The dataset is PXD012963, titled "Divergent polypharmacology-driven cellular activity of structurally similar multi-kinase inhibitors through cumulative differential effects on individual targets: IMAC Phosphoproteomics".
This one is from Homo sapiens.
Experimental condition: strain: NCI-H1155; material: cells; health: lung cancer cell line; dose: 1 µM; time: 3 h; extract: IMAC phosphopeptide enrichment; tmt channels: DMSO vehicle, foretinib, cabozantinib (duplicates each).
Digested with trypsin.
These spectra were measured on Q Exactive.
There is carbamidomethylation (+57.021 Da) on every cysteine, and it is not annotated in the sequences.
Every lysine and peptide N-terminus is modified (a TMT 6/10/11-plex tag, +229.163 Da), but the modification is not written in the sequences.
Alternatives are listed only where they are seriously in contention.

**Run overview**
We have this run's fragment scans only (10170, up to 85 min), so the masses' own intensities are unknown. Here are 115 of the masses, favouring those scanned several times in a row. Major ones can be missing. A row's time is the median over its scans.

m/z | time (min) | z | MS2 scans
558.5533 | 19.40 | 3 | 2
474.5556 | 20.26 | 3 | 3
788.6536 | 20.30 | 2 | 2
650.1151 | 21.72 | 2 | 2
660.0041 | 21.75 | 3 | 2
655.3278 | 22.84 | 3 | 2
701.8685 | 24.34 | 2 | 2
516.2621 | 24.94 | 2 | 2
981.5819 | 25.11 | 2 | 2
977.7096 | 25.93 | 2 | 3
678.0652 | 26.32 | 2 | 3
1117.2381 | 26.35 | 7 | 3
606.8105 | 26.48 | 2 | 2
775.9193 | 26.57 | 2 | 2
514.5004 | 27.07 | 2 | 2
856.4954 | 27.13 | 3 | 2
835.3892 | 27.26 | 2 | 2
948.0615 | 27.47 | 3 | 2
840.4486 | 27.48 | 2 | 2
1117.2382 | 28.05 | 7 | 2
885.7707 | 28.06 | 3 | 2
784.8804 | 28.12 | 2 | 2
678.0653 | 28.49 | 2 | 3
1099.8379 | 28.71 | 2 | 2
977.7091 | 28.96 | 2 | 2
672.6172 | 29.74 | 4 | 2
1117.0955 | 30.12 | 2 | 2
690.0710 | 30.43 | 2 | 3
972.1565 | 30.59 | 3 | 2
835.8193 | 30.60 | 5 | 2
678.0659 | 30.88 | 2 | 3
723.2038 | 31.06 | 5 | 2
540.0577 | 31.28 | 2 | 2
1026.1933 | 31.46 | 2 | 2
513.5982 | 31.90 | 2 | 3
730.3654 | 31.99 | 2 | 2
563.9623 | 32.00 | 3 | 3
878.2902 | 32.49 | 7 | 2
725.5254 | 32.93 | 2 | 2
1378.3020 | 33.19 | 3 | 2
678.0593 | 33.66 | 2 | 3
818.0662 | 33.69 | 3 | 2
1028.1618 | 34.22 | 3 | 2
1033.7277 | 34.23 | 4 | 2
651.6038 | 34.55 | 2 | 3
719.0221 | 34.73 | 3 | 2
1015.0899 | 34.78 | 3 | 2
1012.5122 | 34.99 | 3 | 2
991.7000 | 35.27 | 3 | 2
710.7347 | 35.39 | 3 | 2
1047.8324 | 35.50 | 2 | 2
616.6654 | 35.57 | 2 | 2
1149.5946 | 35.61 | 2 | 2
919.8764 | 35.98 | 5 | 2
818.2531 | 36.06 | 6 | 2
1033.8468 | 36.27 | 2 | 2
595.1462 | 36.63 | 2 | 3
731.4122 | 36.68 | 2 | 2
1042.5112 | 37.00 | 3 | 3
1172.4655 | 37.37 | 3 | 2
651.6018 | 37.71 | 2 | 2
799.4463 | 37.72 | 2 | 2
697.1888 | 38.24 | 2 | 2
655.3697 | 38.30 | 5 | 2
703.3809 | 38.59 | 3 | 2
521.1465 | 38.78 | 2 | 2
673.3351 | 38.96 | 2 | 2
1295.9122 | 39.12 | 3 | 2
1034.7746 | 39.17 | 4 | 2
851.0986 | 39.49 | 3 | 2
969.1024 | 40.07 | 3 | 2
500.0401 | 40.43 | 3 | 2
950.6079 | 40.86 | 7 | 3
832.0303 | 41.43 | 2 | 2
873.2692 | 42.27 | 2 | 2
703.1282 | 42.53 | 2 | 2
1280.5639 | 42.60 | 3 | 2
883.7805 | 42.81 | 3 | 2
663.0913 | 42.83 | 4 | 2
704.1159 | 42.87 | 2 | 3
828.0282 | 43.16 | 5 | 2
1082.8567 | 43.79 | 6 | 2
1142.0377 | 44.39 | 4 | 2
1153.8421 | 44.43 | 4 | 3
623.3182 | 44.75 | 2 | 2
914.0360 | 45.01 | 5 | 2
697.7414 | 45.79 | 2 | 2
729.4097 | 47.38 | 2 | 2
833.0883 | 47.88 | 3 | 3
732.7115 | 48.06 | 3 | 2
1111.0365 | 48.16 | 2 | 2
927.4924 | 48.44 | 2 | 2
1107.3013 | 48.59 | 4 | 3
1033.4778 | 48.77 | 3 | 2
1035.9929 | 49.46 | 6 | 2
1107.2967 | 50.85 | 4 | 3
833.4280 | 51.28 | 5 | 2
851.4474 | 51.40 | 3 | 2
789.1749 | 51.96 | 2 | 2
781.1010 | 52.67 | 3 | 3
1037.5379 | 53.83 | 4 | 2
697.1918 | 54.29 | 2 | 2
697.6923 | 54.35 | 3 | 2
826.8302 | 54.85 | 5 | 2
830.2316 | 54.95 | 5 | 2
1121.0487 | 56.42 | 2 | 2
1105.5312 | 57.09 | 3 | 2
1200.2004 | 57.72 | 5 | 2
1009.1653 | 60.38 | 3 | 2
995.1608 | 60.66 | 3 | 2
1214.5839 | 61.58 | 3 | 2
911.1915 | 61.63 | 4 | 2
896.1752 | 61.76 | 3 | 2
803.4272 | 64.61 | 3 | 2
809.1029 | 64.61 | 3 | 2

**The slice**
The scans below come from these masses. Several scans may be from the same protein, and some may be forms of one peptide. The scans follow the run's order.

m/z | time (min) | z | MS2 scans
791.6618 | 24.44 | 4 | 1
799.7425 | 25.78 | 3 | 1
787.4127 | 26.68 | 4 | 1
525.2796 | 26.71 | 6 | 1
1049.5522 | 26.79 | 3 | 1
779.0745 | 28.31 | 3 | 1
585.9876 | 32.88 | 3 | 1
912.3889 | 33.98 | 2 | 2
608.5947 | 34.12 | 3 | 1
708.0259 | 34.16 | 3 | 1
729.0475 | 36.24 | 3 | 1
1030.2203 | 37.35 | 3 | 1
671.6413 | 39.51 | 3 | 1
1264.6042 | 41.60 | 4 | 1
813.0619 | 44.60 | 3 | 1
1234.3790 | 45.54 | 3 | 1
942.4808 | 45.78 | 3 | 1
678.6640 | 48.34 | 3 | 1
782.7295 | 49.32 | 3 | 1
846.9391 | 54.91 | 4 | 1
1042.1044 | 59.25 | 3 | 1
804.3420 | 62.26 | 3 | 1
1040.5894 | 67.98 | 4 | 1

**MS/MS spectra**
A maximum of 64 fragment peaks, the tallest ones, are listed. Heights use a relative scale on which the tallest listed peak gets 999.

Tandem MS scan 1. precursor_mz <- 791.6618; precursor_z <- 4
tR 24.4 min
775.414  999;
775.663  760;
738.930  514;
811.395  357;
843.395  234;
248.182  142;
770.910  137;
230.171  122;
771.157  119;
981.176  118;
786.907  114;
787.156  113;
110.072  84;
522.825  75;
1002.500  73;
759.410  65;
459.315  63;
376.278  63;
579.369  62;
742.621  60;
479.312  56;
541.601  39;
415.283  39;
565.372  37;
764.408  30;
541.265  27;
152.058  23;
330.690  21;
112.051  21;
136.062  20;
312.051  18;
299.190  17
ID: LKEQSIFGDHRDEEEETHM(+15.99)K via the M+2 peak - 90%
Annotated peaks:
110.072: imm(H)
230.171: whole tag
330.690: y3 2+
376.278: y1
415.283: b3 2+
459.315: y2-CH4SO
479.312: b4 2+
522.825: b5 2+
579.369: b6 2+
738.930: b9 2+
786.907: precursor-NH3 4+
787.156: precursor-NH3 4+ iso1
811.395: y11-CH4SO 2+
843.395: y11 2+

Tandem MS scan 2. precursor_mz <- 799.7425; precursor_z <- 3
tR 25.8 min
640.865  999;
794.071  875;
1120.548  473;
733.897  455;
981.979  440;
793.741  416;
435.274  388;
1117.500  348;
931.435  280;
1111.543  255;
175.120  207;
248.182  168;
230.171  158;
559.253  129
ID: DRGEEDADGSKTQDLFR - 90%
Annotated peaks:
175.120: y1
230.171: whole tag
435.274: y3
559.253: b8 2+
640.865: y9 2+
733.897: y11 2+
793.741: precursor-H2O 3+
794.071: precursor-NH3 3+
931.435: b6
981.979: b14 2+
1117.500: b8

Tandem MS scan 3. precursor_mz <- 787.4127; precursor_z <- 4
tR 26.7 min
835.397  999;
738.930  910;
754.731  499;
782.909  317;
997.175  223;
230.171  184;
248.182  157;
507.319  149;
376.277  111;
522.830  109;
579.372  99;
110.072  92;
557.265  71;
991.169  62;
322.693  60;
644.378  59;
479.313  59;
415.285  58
ID: LKEQSIFGDHRDEEEETHMK via the M+1 peak - 90%
Annotated peaks:
110.072: imm(H)
230.171: whole tag
322.693: y3 2+
376.277: y1
415.285: b3 2+
479.313: b4 2+
507.319: y2
522.830: b5 2+
557.265: y11 3+
579.372: b6 2+
644.378: y3
738.930: b9 2+
782.909: precursor-NH3 4+
835.397: y11 2+

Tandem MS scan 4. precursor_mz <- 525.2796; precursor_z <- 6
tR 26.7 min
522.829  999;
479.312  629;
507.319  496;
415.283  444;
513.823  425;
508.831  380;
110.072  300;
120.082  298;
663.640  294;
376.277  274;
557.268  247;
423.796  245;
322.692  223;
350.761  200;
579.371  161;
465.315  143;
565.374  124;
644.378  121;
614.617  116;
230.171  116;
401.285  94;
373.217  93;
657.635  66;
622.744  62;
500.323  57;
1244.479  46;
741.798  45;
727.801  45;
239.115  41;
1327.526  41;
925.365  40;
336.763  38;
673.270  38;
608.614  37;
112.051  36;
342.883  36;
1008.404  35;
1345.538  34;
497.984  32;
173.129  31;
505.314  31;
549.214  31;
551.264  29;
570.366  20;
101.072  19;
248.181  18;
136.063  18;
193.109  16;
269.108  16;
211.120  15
ID: LKEQSIFGDHRDEEEETHMK via the M+1 peak - 99%
Annotated peaks:
101.072: imm(Q)
110.072: imm(H)
120.082: imm(F)
211.120: int TH-CO
230.171: whole tag
239.115: int TH
269.108: int HM
322.692: y3 2+
350.761: b2 2+
373.217: y4 2+
376.277: y1
415.283: b3 2+
479.312: b4 2+
507.319: y2
513.823: b5-H2O 2+
522.829: b5 2+
557.268: y11 3+
570.366: b6-H2O 2+
579.371: b6 2+
614.617: y13 3+
644.378: y3
663.640: y14 3+

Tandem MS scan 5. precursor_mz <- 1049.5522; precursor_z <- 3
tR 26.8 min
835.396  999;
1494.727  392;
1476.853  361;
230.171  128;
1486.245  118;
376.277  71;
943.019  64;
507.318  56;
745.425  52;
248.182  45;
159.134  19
ID: LKEQSIFGDHRDEEEETHMK via the M+1 peak - 90%
Annotated peaks:
230.171: whole tag
376.277: y1
507.318: y2
745.425: y4
835.396: y11 2+
943.019: b12 2+
1476.853: b9

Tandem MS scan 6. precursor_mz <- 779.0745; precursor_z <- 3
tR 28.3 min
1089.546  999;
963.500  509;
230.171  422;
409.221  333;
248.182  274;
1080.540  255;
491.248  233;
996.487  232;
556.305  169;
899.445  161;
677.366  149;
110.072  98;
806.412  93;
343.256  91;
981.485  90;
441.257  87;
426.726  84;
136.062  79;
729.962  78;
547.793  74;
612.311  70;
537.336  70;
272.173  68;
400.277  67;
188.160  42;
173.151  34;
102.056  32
ID: LGHGEEELETEKDFSR via the M+1 peak - 99%
Annotated peaks:
102.056: imm(E)
110.072: imm(H)
230.171: whole tag
343.256: b1
400.277: b2
409.221: y3
426.726: b6 2+
441.257: y5 2+
491.248: b7 2+
537.336: b3
547.793: b8 2+
556.305: y7 2+
612.311: b9 2+
677.366: y9 2+
806.412: y11 2+
899.445: y13 2+
963.500: b13 2+
981.485: b7
996.487: y15 2+
1080.540: b15 2+

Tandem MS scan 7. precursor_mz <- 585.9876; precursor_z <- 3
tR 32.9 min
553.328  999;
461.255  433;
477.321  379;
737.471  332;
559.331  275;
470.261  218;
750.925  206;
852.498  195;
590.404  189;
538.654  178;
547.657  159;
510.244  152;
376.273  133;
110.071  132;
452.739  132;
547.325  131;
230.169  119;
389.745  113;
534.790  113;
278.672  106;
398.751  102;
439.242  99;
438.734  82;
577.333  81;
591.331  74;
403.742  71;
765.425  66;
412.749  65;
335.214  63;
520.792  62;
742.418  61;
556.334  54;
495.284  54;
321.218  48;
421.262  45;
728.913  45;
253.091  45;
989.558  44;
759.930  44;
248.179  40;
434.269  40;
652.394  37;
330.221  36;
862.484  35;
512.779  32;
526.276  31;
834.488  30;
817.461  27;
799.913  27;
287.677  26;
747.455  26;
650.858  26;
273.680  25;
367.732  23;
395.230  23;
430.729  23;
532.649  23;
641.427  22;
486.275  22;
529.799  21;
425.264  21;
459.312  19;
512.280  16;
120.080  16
ID: RTS(+79.97)IHDFLTK - 60% or RT(+79.97)SIHDFLTK - 35%
The site of the modification is ambiguous.
Annotated peaks, taking the likeliest candidate:
110.071: imm(H)
120.080: imm(F)
230.169: whole tag
253.091: int HD
278.672: b3-H3PO4 2+
335.214: b4-H3PO4 2+
376.273: y1
403.742: b5-H3PO4 2+
459.312: y2-H2O
461.255: b6-H3PO4 2+
477.321: y2
486.275: y6-H2O 2+
495.284: y6 2+
510.244: b6 2+
534.790: b7-H3PO4 2+
553.328: precursor-H3PO4 3+
556.334: b3-H3PO4
590.404: y3
591.331: b8-H3PO4 2+
737.471: y4
834.488: y5-H2O
852.498: y5
989.558: y6

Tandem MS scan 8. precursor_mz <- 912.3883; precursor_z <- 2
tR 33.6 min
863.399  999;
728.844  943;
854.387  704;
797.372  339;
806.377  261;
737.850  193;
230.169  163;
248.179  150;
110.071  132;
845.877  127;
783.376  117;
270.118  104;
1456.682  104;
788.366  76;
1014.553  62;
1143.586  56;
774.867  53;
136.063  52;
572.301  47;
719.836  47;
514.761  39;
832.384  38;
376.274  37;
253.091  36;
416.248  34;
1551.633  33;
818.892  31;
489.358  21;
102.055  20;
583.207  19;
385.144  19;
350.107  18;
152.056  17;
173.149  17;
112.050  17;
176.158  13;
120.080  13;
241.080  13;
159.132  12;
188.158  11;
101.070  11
ID: WLREAEEES(+79.97)DHN - 99%
Annotated peaks:
102.055: imm(E)
110.071: imm(H)
230.169: whole tag
253.091: y2-NH3
270.118: y2
385.144: y3
416.248: b1
572.301: b7 2+
583.207: y5-H3PO4
728.844: b10-H3PO4 2+
797.372: b11-H3PO4 2+
863.399: precursor-H3PO4 2+
1014.553: b6
1143.586: b7
1456.682: b10-H3PO4

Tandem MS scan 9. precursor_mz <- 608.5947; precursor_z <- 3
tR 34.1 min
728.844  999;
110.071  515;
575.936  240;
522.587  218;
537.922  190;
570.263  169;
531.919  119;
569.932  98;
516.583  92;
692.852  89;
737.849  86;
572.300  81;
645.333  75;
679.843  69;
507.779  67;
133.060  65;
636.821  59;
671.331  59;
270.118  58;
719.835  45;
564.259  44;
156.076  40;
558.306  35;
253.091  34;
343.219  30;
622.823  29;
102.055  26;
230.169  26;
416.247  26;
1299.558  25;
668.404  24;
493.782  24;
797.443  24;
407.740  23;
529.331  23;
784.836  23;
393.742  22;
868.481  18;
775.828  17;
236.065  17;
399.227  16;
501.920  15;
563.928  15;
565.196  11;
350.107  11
The same neutral mass as scan 8, in a different charge state and at about the same time. Shared peaks include scan 8's b1, b7 2+ and y2.
ID: WLREAEEES(+79.97)DHN - 99%
Annotated peaks:
102.055: imm(E)
110.071: imm(H)
133.060: y1
230.169: whole tag
253.091: y2-NH3
270.118: y2
343.219: b3 2+
399.227: b4-NH3 2+
407.740: b4 2+
416.247: b1
507.779: b6 2+
529.331: b2
572.300: b7 2+
575.936: precursor-H3PO4 3+
636.821: b8 2+
668.404: b3-NH3
671.331: b9-H3PO4 2+
728.844: b10-H3PO4 2+
797.443: b4-NH3
868.481: b5-NH3

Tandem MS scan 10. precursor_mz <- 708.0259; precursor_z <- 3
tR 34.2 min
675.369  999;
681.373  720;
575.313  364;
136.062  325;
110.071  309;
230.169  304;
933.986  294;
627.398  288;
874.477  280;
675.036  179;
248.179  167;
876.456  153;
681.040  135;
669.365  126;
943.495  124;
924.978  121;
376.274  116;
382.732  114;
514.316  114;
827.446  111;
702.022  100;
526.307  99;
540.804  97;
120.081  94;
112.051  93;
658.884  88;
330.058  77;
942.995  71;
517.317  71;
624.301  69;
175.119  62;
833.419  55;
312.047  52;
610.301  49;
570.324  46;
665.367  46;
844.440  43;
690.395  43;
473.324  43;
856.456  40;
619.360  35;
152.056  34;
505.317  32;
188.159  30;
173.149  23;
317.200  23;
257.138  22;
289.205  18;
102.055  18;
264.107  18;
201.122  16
ID: SSLYFPRS(+79.97)PSANEK via the M+1 peak - 95%
Annotated peaks:
102.055: imm(E)
120.081: imm(F)
230.169: whole tag
289.205: a1
317.200: b1
376.274: y1
505.317: y2
517.317: b3
540.804: b7 2+
575.313: b8-H3PO4 2+
619.360: y3
624.301: b8 2+
675.036: precursor-H3PO4 3+
675.369: precursor-H3PO4 3+ iso1
690.395: y4
702.022: precursor-NH3 3+
827.446: b5
874.477: y6
943.495: y7-H3PO4

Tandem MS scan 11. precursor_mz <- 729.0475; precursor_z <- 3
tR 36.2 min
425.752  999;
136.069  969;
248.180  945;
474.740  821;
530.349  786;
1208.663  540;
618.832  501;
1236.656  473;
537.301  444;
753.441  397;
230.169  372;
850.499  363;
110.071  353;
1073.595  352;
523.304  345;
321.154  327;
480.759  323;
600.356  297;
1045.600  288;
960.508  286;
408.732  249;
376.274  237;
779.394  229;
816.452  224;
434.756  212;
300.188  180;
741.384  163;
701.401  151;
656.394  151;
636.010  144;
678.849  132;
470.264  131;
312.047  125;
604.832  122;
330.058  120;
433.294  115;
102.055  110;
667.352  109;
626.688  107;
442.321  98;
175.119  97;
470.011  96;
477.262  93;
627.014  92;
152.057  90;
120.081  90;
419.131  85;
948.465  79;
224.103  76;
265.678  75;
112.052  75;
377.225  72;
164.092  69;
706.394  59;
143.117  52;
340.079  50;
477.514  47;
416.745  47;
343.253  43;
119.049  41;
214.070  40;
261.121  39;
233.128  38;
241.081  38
ID: RAMLDSGIYPPGS(+79.97)PGK via the M+1 peak - 99%
Annotated peaks:
230.169: whole tag
233.128: int YP-CO
261.121: int YP
265.678: y3 2+
300.188: y4-H3PO4 2+
376.274: y1
377.225: y6-H3PO4 2+
408.732: b5 2+
419.131: int PPGS(+79.97)
425.752: y7-H3PO4 2+
433.294: y2
474.740: y7 2+
480.759: b7 2+
530.349: y3
537.301: b8 2+
618.832: b9 2+
656.394: y5-H3PO4
667.352: b10 2+
753.441: y6-H3PO4
816.452: b5
850.499: y7-H3PO4
948.465: y7
960.508: b7
1045.600: a8
1073.595: b8
1208.663: a9
1236.656: b9

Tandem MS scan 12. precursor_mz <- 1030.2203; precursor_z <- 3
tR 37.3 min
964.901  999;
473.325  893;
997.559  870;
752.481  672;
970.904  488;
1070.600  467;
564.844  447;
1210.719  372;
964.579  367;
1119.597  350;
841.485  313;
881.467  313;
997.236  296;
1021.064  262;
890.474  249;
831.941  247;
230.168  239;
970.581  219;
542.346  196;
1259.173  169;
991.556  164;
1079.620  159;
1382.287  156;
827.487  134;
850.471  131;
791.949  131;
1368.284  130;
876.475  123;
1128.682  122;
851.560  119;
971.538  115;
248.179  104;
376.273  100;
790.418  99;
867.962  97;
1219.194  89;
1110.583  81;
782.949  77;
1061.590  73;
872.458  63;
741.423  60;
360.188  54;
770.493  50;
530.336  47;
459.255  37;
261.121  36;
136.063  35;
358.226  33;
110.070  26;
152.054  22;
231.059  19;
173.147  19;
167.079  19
ID: QSTKRS(+79.97)PQQTVPYVVPLS(+79.97)PK via the M+1 peak - 98%
Annotated peaks:
230.168: whole tag
261.121: int PY
358.226: b1
360.188: int VPY
376.273: y1
459.255: int VPYV
473.325: y2
530.336: b5 2+
542.346: y3-H3PO4
564.844: b6-H3PO4 2+
741.423: b9-H3PO4 2+
752.481: y5-H3PO4
790.418: b9 2+
791.949: b10-H3PO4 2+
831.941: b10-H2O 2+
841.485: b11-H3PO4 2+
881.467: b11-H2O 2+
890.474: b11 2+
971.538: b13-H3PO4 2+
997.236: precursor-H3PO4 3+
1070.600: b15-H3PO4 2+
1110.583: b15-H2O 2+
1119.597: b15 2+
1128.682: b6-H3PO4
1210.719: y9-H3PO4
1259.173: b18-H3PO4 2+

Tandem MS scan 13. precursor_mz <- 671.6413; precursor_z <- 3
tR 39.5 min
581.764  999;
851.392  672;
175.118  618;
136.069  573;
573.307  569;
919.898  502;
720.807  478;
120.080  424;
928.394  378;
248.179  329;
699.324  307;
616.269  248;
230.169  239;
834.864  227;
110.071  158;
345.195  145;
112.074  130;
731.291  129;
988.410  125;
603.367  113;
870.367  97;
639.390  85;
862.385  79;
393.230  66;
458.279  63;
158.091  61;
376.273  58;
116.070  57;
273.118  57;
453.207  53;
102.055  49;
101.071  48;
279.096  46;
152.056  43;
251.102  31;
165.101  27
ID: DLDYDFQRDYYDR - 99%
Annotated peaks:
101.071: imm(Q)
120.080: imm(F)
158.091: y1-NH3
175.118: y1
230.169: whole tag
251.102: int DY-CO
273.118: y2-NH3
279.096: int DY
345.195: b1
453.207: y3
458.279: b2
573.307: b3
581.764: y8 2+
616.269: y4
699.324: b9 2+
720.807: y10 2+
731.291: y5
834.864: y12 2+
851.392: b5
862.385: b11 2+
870.367: y6-NH3
919.898: b12 2+

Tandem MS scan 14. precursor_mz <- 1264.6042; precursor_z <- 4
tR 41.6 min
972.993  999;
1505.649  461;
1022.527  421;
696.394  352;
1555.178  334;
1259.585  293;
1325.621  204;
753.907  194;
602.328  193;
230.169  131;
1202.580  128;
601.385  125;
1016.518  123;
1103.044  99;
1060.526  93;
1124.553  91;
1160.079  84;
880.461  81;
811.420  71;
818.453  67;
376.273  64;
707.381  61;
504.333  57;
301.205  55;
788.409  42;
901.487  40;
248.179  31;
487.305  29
ID: AVSDWIDEQEKGSSEQAESDNMDVPPEDDSKEGAGEQK via the M+2 peak - 90% or AVSDWIDEQEKGSSEQAESDN(+0.98)MDVPPEDDSKEGAGEQK via the M+1 peak - 10%
The 1 Da shift has two readings: isotope or deamidation.
Annotated peaks, taking the likeliest candidate:
230.169: whole tag
301.205: b1
376.273: y1
487.305: b3
504.333: y2
602.328: b4
696.394: y9 2+
753.907: y10 2+
788.409: b5
811.420: y11 2+
818.453: y6
880.461: b11 2+
901.487: b6
972.993: y14 2+
1016.518: b7
1022.527: y15 2+
1060.526: b15 2+
1124.553: b16 2+
1160.079: b17 2+
1202.580: y18 2+
1325.621: b20 2+

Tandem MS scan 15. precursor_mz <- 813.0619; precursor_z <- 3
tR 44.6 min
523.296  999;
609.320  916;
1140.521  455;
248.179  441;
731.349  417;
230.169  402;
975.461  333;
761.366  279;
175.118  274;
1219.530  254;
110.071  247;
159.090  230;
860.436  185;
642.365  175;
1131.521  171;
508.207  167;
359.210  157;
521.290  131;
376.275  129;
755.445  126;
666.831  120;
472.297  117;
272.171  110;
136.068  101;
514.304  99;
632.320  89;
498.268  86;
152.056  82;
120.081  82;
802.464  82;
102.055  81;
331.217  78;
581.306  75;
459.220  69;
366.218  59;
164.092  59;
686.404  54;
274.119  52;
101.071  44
ID: ELCEVDEDGDSWLQVTRR via the M+1 peak - 99%
Annotated peaks:
101.071: imm(Q)
102.055: imm(E)
159.090: imm(W)
175.118: y1
230.169: whole tag
274.119: int LC
331.217: y2
359.210: b1
472.297: b2
514.304: y4-NH3
523.296: y8 2+
609.320: y10 2+
632.320: b3
642.365: y5-NH3
666.831: y11 2+
731.349: y12 2+
755.445: y6-NH3
761.366: b4
860.436: b5
975.461: b6
1131.521: b17 2+
1219.530: b8

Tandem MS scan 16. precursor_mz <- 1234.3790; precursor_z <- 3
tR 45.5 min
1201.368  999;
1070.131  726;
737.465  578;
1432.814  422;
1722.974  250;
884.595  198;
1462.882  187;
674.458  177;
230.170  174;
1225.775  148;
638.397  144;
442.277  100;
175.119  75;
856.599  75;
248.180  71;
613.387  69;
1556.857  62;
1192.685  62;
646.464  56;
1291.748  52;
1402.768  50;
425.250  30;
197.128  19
ID: SKPIPIMPAS(+79.97)PQKGHAVNLLDVPVPVAR via the M+2 peak - 90%
Annotated peaks:
175.119: y1
197.128: int VP
230.170: whole tag
425.250: y4-NH3
442.277: y4
613.387: b7 2+
638.397: y6
646.464: a2
674.458: b2
737.465: y7
856.599: a4
884.595: b4
1070.131: y18 2+
1225.775: b7
1462.882: b10-H3PO4

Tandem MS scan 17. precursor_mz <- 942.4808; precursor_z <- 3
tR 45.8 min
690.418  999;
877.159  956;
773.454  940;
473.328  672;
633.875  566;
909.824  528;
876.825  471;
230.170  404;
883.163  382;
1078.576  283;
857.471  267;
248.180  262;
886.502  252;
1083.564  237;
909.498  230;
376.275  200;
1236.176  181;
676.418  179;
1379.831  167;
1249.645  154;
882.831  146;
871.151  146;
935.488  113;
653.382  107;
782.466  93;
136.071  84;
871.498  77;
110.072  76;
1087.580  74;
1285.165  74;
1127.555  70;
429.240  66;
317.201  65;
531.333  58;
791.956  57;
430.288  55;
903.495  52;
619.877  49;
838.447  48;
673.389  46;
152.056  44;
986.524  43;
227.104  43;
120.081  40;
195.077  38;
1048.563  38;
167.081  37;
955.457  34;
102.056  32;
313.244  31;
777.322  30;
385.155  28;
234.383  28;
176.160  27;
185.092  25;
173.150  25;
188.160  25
ID: SLTGSYAKLPS(+79.97)PEPSMS(+79.97)PK via the M+1 peak - 98%
Annotated peaks:
102.056: imm(E)
167.081: int PS-H2O
185.092: int PS
227.104: int PE
230.170: whole tag
317.201: b1
376.275: y1
429.240: y6-H3PO4 2+
430.288: b2
473.328: y2
531.333: b3
633.875: b8 2+
673.389: y4-H3PO4
690.418: b9 2+
773.454: b11-H3PO4 2+
838.447: b6
857.471: y6-H3PO4
886.502: b13-H3PO4 2+
909.498: b7
935.488: b13 2+
955.457: y6
986.524: y7-H3PO4
1083.564: y8-H3PO4
1127.555: b17-H3PO4 2+
1379.831: b9

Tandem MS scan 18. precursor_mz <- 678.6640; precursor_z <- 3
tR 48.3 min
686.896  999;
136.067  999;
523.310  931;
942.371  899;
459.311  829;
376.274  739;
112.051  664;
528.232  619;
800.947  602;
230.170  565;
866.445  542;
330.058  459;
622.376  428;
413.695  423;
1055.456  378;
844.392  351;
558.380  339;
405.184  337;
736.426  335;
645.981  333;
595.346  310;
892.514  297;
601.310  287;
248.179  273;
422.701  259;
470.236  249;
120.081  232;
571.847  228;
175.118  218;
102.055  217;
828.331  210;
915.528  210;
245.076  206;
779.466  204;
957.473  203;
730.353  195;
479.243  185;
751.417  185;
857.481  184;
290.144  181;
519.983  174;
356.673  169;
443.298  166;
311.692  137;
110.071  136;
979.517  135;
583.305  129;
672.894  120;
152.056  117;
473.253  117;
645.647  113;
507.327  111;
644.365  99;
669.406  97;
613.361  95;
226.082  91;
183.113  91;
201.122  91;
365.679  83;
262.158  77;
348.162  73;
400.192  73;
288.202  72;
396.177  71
ID: SSS(+79.97)QENLLDEVM(+15.99)K - 45% or SS(+79.97)SQENLLDEVM(+15.99)K - 35% or S(+79.97)SSQENLLDEVM(+15.99)K - 15%
The site of the modification is ambiguous.
Annotated peaks, taking the likeliest candidate:
102.055: imm(E)
230.170: whole tag
262.158: y2 2+
311.692: y3 2+
376.274: y1
459.311: y2-CH4SO
473.253: b3-H3PO4
523.310: y2
558.380: y3-CH4SO
601.310: b4-H3PO4
622.376: y3
730.353: b5-H3PO4
751.417: y4
828.331: b5
844.392: b6-H3PO4
866.445: y5
915.528: y6-CH4SO
942.371: b6
957.473: b7-H3PO4
1055.456: b7

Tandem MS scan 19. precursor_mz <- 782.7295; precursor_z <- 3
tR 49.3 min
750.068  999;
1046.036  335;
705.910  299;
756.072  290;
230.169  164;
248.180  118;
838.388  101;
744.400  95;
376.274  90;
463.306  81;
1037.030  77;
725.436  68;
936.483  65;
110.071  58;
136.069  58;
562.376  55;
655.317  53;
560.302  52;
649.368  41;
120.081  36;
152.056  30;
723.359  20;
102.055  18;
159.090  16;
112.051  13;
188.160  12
ID: FNS(+79.97)YDISRDTLYVSK - 99%
Annotated peaks:
120.081: imm(F)
230.169: whole tag
376.274: y1
463.306: y2
560.302: b3-H3PO4
562.376: y3
649.368: y9 2+
655.317: b9-H3PO4 2+
705.910: y10 2+
723.359: b4-H3PO4
725.436: y4
750.068: precursor-H3PO4 3+
838.388: b5-H3PO4
936.483: y14-H3PO4 2+

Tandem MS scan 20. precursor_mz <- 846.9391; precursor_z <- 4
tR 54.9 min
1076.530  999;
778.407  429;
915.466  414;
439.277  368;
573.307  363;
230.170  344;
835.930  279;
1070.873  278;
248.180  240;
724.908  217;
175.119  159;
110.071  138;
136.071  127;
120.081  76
ID: DIDFLKEEEHDCFLEEIMTKR - 90%
Annotated peaks:
110.071: imm(H)
120.081: imm(F)
175.119: y1
230.170: whole tag
439.277: y5 2+
573.307: b3
724.908: b8 2+
778.407: y10 2+
835.930: y11 2+
915.466: b11 2+
1070.873: b20 3+

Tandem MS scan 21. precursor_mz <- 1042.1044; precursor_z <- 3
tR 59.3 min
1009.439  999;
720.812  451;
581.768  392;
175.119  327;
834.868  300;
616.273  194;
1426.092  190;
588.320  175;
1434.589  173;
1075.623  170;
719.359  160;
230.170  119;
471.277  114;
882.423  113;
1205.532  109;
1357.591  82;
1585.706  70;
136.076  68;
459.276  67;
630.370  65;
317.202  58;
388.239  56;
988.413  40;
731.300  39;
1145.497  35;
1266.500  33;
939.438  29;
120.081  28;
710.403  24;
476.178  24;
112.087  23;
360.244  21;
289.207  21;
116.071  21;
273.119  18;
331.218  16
ID: SAAEMYGS(+79.97)SFDLDYDFQRDYYDR via the M+1 peak - 90% or SAAEMYGSS(+79.97)FDLDYDFQRDYYDR via the M+1 peak - 10%
The site of the modification is ambiguous.
Annotated peaks, taking the likeliest candidate:
112.087: imm(R-NH3)
120.081: imm(F)
136.076: imm(Y)
175.119: y1
230.170: whole tag
273.119: y2-NH3
289.207: a1
317.202: b1
360.244: a2
388.239: b2
459.276: b3
581.768: y8 2+
588.320: b4
616.273: y4
719.359: b5
720.812: y10 2+
731.300: y5
834.868: y12 2+
882.423: b6
939.438: b7
1009.439: y15 2+
1145.497: y8-NH3
1205.532: b19-H3PO4 2+
1357.591: b11-H3PO4
1585.706: b13-H3PO4

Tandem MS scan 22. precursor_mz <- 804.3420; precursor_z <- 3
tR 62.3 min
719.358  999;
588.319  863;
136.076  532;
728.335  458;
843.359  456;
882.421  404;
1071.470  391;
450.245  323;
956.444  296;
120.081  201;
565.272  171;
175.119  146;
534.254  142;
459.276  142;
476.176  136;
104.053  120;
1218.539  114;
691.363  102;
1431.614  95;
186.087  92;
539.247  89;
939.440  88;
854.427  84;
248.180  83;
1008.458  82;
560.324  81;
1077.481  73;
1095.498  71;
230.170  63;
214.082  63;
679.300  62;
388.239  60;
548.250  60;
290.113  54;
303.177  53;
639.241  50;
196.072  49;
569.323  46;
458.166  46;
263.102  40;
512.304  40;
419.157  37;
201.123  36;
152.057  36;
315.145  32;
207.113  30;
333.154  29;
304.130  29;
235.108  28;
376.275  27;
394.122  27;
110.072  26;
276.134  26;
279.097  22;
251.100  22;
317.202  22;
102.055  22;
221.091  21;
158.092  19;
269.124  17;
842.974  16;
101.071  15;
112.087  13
ID: SAAEMYGS(+79.97)SFDLDYDFQR - 65% or SAAEMYGSS(+79.97)FDLDYDFQR - 30%
The site of the modification is ambiguous.
Annotated peaks, taking the likeliest candidate:
101.071: imm(Q)
102.055: imm(E)
104.053: imm(M)
112.087: imm(R-NH3)
120.081: imm(F)
136.076: imm(Y)
158.092: y1-NH3
175.119: y1
207.113: int SF-CO
221.091: int YG
230.170: whole tag
235.108: int SF
251.100: int DY-CO
263.102: int FD
276.134: int FQ
279.097: int DY
303.177: y2
317.202: b1
388.239: b2
394.122: int DYD
450.245: y3
459.276: b3
548.250: y4-NH3
560.324: a4
565.272: y4
588.319: b4
691.363: a5
719.358: b5
728.335: y5
843.359: y6
854.427: a6
882.421: b6
939.440: b7
956.444: y7
1008.458: b8-H3PO4
1071.470: y8
1095.498: b9-H3PO4
1218.539: y9
1431.614: y12-H3PO4

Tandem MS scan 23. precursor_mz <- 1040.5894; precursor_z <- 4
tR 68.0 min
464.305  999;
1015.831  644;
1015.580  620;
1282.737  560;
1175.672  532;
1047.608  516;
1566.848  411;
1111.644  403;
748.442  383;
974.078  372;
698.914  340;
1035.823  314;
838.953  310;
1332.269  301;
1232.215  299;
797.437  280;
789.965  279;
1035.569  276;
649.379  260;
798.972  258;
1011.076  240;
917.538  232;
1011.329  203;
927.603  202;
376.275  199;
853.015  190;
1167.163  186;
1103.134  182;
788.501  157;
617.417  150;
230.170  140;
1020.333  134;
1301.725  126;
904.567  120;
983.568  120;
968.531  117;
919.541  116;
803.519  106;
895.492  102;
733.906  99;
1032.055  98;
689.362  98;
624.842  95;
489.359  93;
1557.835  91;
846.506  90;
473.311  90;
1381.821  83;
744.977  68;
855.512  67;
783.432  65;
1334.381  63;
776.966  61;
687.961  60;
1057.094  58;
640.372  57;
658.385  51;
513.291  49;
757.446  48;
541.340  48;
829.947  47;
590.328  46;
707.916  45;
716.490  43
ID: IKTGS(+79.97)PGSEVVTLQQFLEESNKLTSVQIK via the M+2 peak - 90% or IKT(+79.97)GSPGSEVVTLQQFLEESNKLTSVQIK via the M+2 peak - 10%
The site of the modification is ambiguous.
Annotated peaks, taking the likeliest candidate:
230.170: whole tag
376.275: y1
464.305: b5-H3PO4 2+
489.359: y2
513.291: b5 2+
541.340: b7-H3PO4 2+
590.328: b7 2+
617.417: y3
624.842: b8-H2O 2+
649.379: b9-H3PO4 2+
687.961: y8 2+
689.362: b9-H2O 2+
698.914: b10-H3PO4 2+
716.490: y4
744.977: y9 2+
748.442: b11-H3PO4 2+
788.501: y10 2+
797.437: b11 2+
798.972: b12-H3PO4 2+
803.519: y5
838.953: b12-H2O 2+
853.015: y11 2+
855.512: b13-H3PO4 2+
895.492: b13-H2O 2+
904.567: y6
917.538: y12 2+
919.541: b14-H3PO4 2+
927.603: b5-H3PO4
968.531: b14 2+
974.078: y13 2+
983.568: b15-H3PO4 2+
1035.823: precursor-NH3 4+
1047.608: y14 2+
1103.134: y15-NH3 2+
1111.644: y15 2+
1167.163: y16-NH3 2+
1175.672: y16 2+
1232.215: y17 2+
1282.737: y18 2+
1332.269: y19 2+

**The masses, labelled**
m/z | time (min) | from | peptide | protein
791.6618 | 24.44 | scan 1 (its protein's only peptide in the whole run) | LKEQSIFGDHRDEEEETHM(+15.99)K via the M+2 peak | DBN1 (rests on one peptide)
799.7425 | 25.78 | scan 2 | DRGEEDADGSKTQDLFR | EIF4G1
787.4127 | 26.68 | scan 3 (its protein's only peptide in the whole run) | LKEQSIFGDHRDEEEETHMK via the M+1 peak | DBN1 (rests on one peptide)
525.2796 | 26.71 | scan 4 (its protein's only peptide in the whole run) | LKEQSIFGDHRDEEEETHMK via the M+1 peak | DBN1 (rests on one peptide)
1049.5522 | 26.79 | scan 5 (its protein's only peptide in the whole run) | LKEQSIFGDHRDEEEETHMK via the M+1 peak | DBN1 (rests on one peptide)
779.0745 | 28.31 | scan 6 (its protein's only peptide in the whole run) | LGHGEEELETEKDFSR via the M+1 peak | AQR (rests on one peptide)
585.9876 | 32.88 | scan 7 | RTS(+79.97)IHDFLTK (site uncertain) | CCDC88A
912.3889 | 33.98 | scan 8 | WLREAEEES(+79.97)DHN | EIF4G1
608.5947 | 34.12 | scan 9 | WLREAEEES(+79.97)DHN | EIF4G1
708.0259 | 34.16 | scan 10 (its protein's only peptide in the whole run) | SSLYFPRS(+79.97)PSANEK via the M+1 peak | FCHSD2 (rests on one peptide)
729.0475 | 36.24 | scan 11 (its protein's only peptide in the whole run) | RAMLDSGIYPPGS(+79.97)PGK via the M+1 peak | SNAPIN (rests on one peptide)
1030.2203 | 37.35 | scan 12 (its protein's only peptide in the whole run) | QSTKRS(+79.97)PQQTVPYVVPLS(+79.97)PK via the M+1 peak | SCML2 (rests on one peptide)
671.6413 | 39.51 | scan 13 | DLDYDFQRDYYDR | HNRNPC
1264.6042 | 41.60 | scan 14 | AVSDWIDEQEKGSSEQAESDNMDVPPEDDSKEGAGEQK via the M+2 peak | ILF3
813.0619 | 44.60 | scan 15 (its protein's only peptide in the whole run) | ELCEVDEDGDSWLQVTRR via the M+1 peak | NUP188 (rests on one peptide)
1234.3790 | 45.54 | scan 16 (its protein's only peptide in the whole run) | SKPIPIMPAS(+79.97)PQKGHAVNLLDVPVPVAR via the M+2 peak | DNM1L (rests on one peptide)
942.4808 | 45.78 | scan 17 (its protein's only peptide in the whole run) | SLTGSYAKLPS(+79.97)PEPSMS(+79.97)PK via the M+1 peak | CCP110 (rests on one peptide)
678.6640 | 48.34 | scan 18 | SSS(+79.97)QENLLDEVM(+15.99)K (site uncertain) | CCDC88A
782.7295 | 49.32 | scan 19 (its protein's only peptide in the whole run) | FNS(+79.97)YDISRDTLYVSK | DENND5A (rests on one peptide)
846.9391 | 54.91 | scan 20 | DIDFLKEEEHDCFLEEIMTKR | IMPDH2
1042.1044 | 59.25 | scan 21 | SAAEMYGS(+79.97)SFDLDYDFQRDYYDR via the M+1 peak (site uncertain) | a variant or close relative of HNRNPC
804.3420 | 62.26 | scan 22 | SAAEMYGS(+79.97)SFDLDYDFQR (site uncertain) | a variant or close relative of HNRNPC
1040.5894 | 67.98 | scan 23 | IKTGS(+79.97)PGSEVVTLQQFLEESNKLTSVQIK via the M+2 peak (site uncertain) | CCDC88A

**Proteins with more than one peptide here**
- Scans 2, 8 and 9: 2 peptides of Eukaryotic translation initiation factor 4 gamma 1 (EIF4G1, Q04637). These scans cover residues 746-762 and 1588-1599 of its 1599 residues.
- Scans 7, 18 and 23: 3 peptides of Girdin (CCDC88A, Q3V6T2). These scans cover residues 1671-1712 and 1818-1827 of its 1871 residues.
- Scans 13, 21 and 22: 3 peptides of Heterogeneous nuclear ribonucleoproteins C1/C2 (HNRNPC, P07910) or of its close relatives.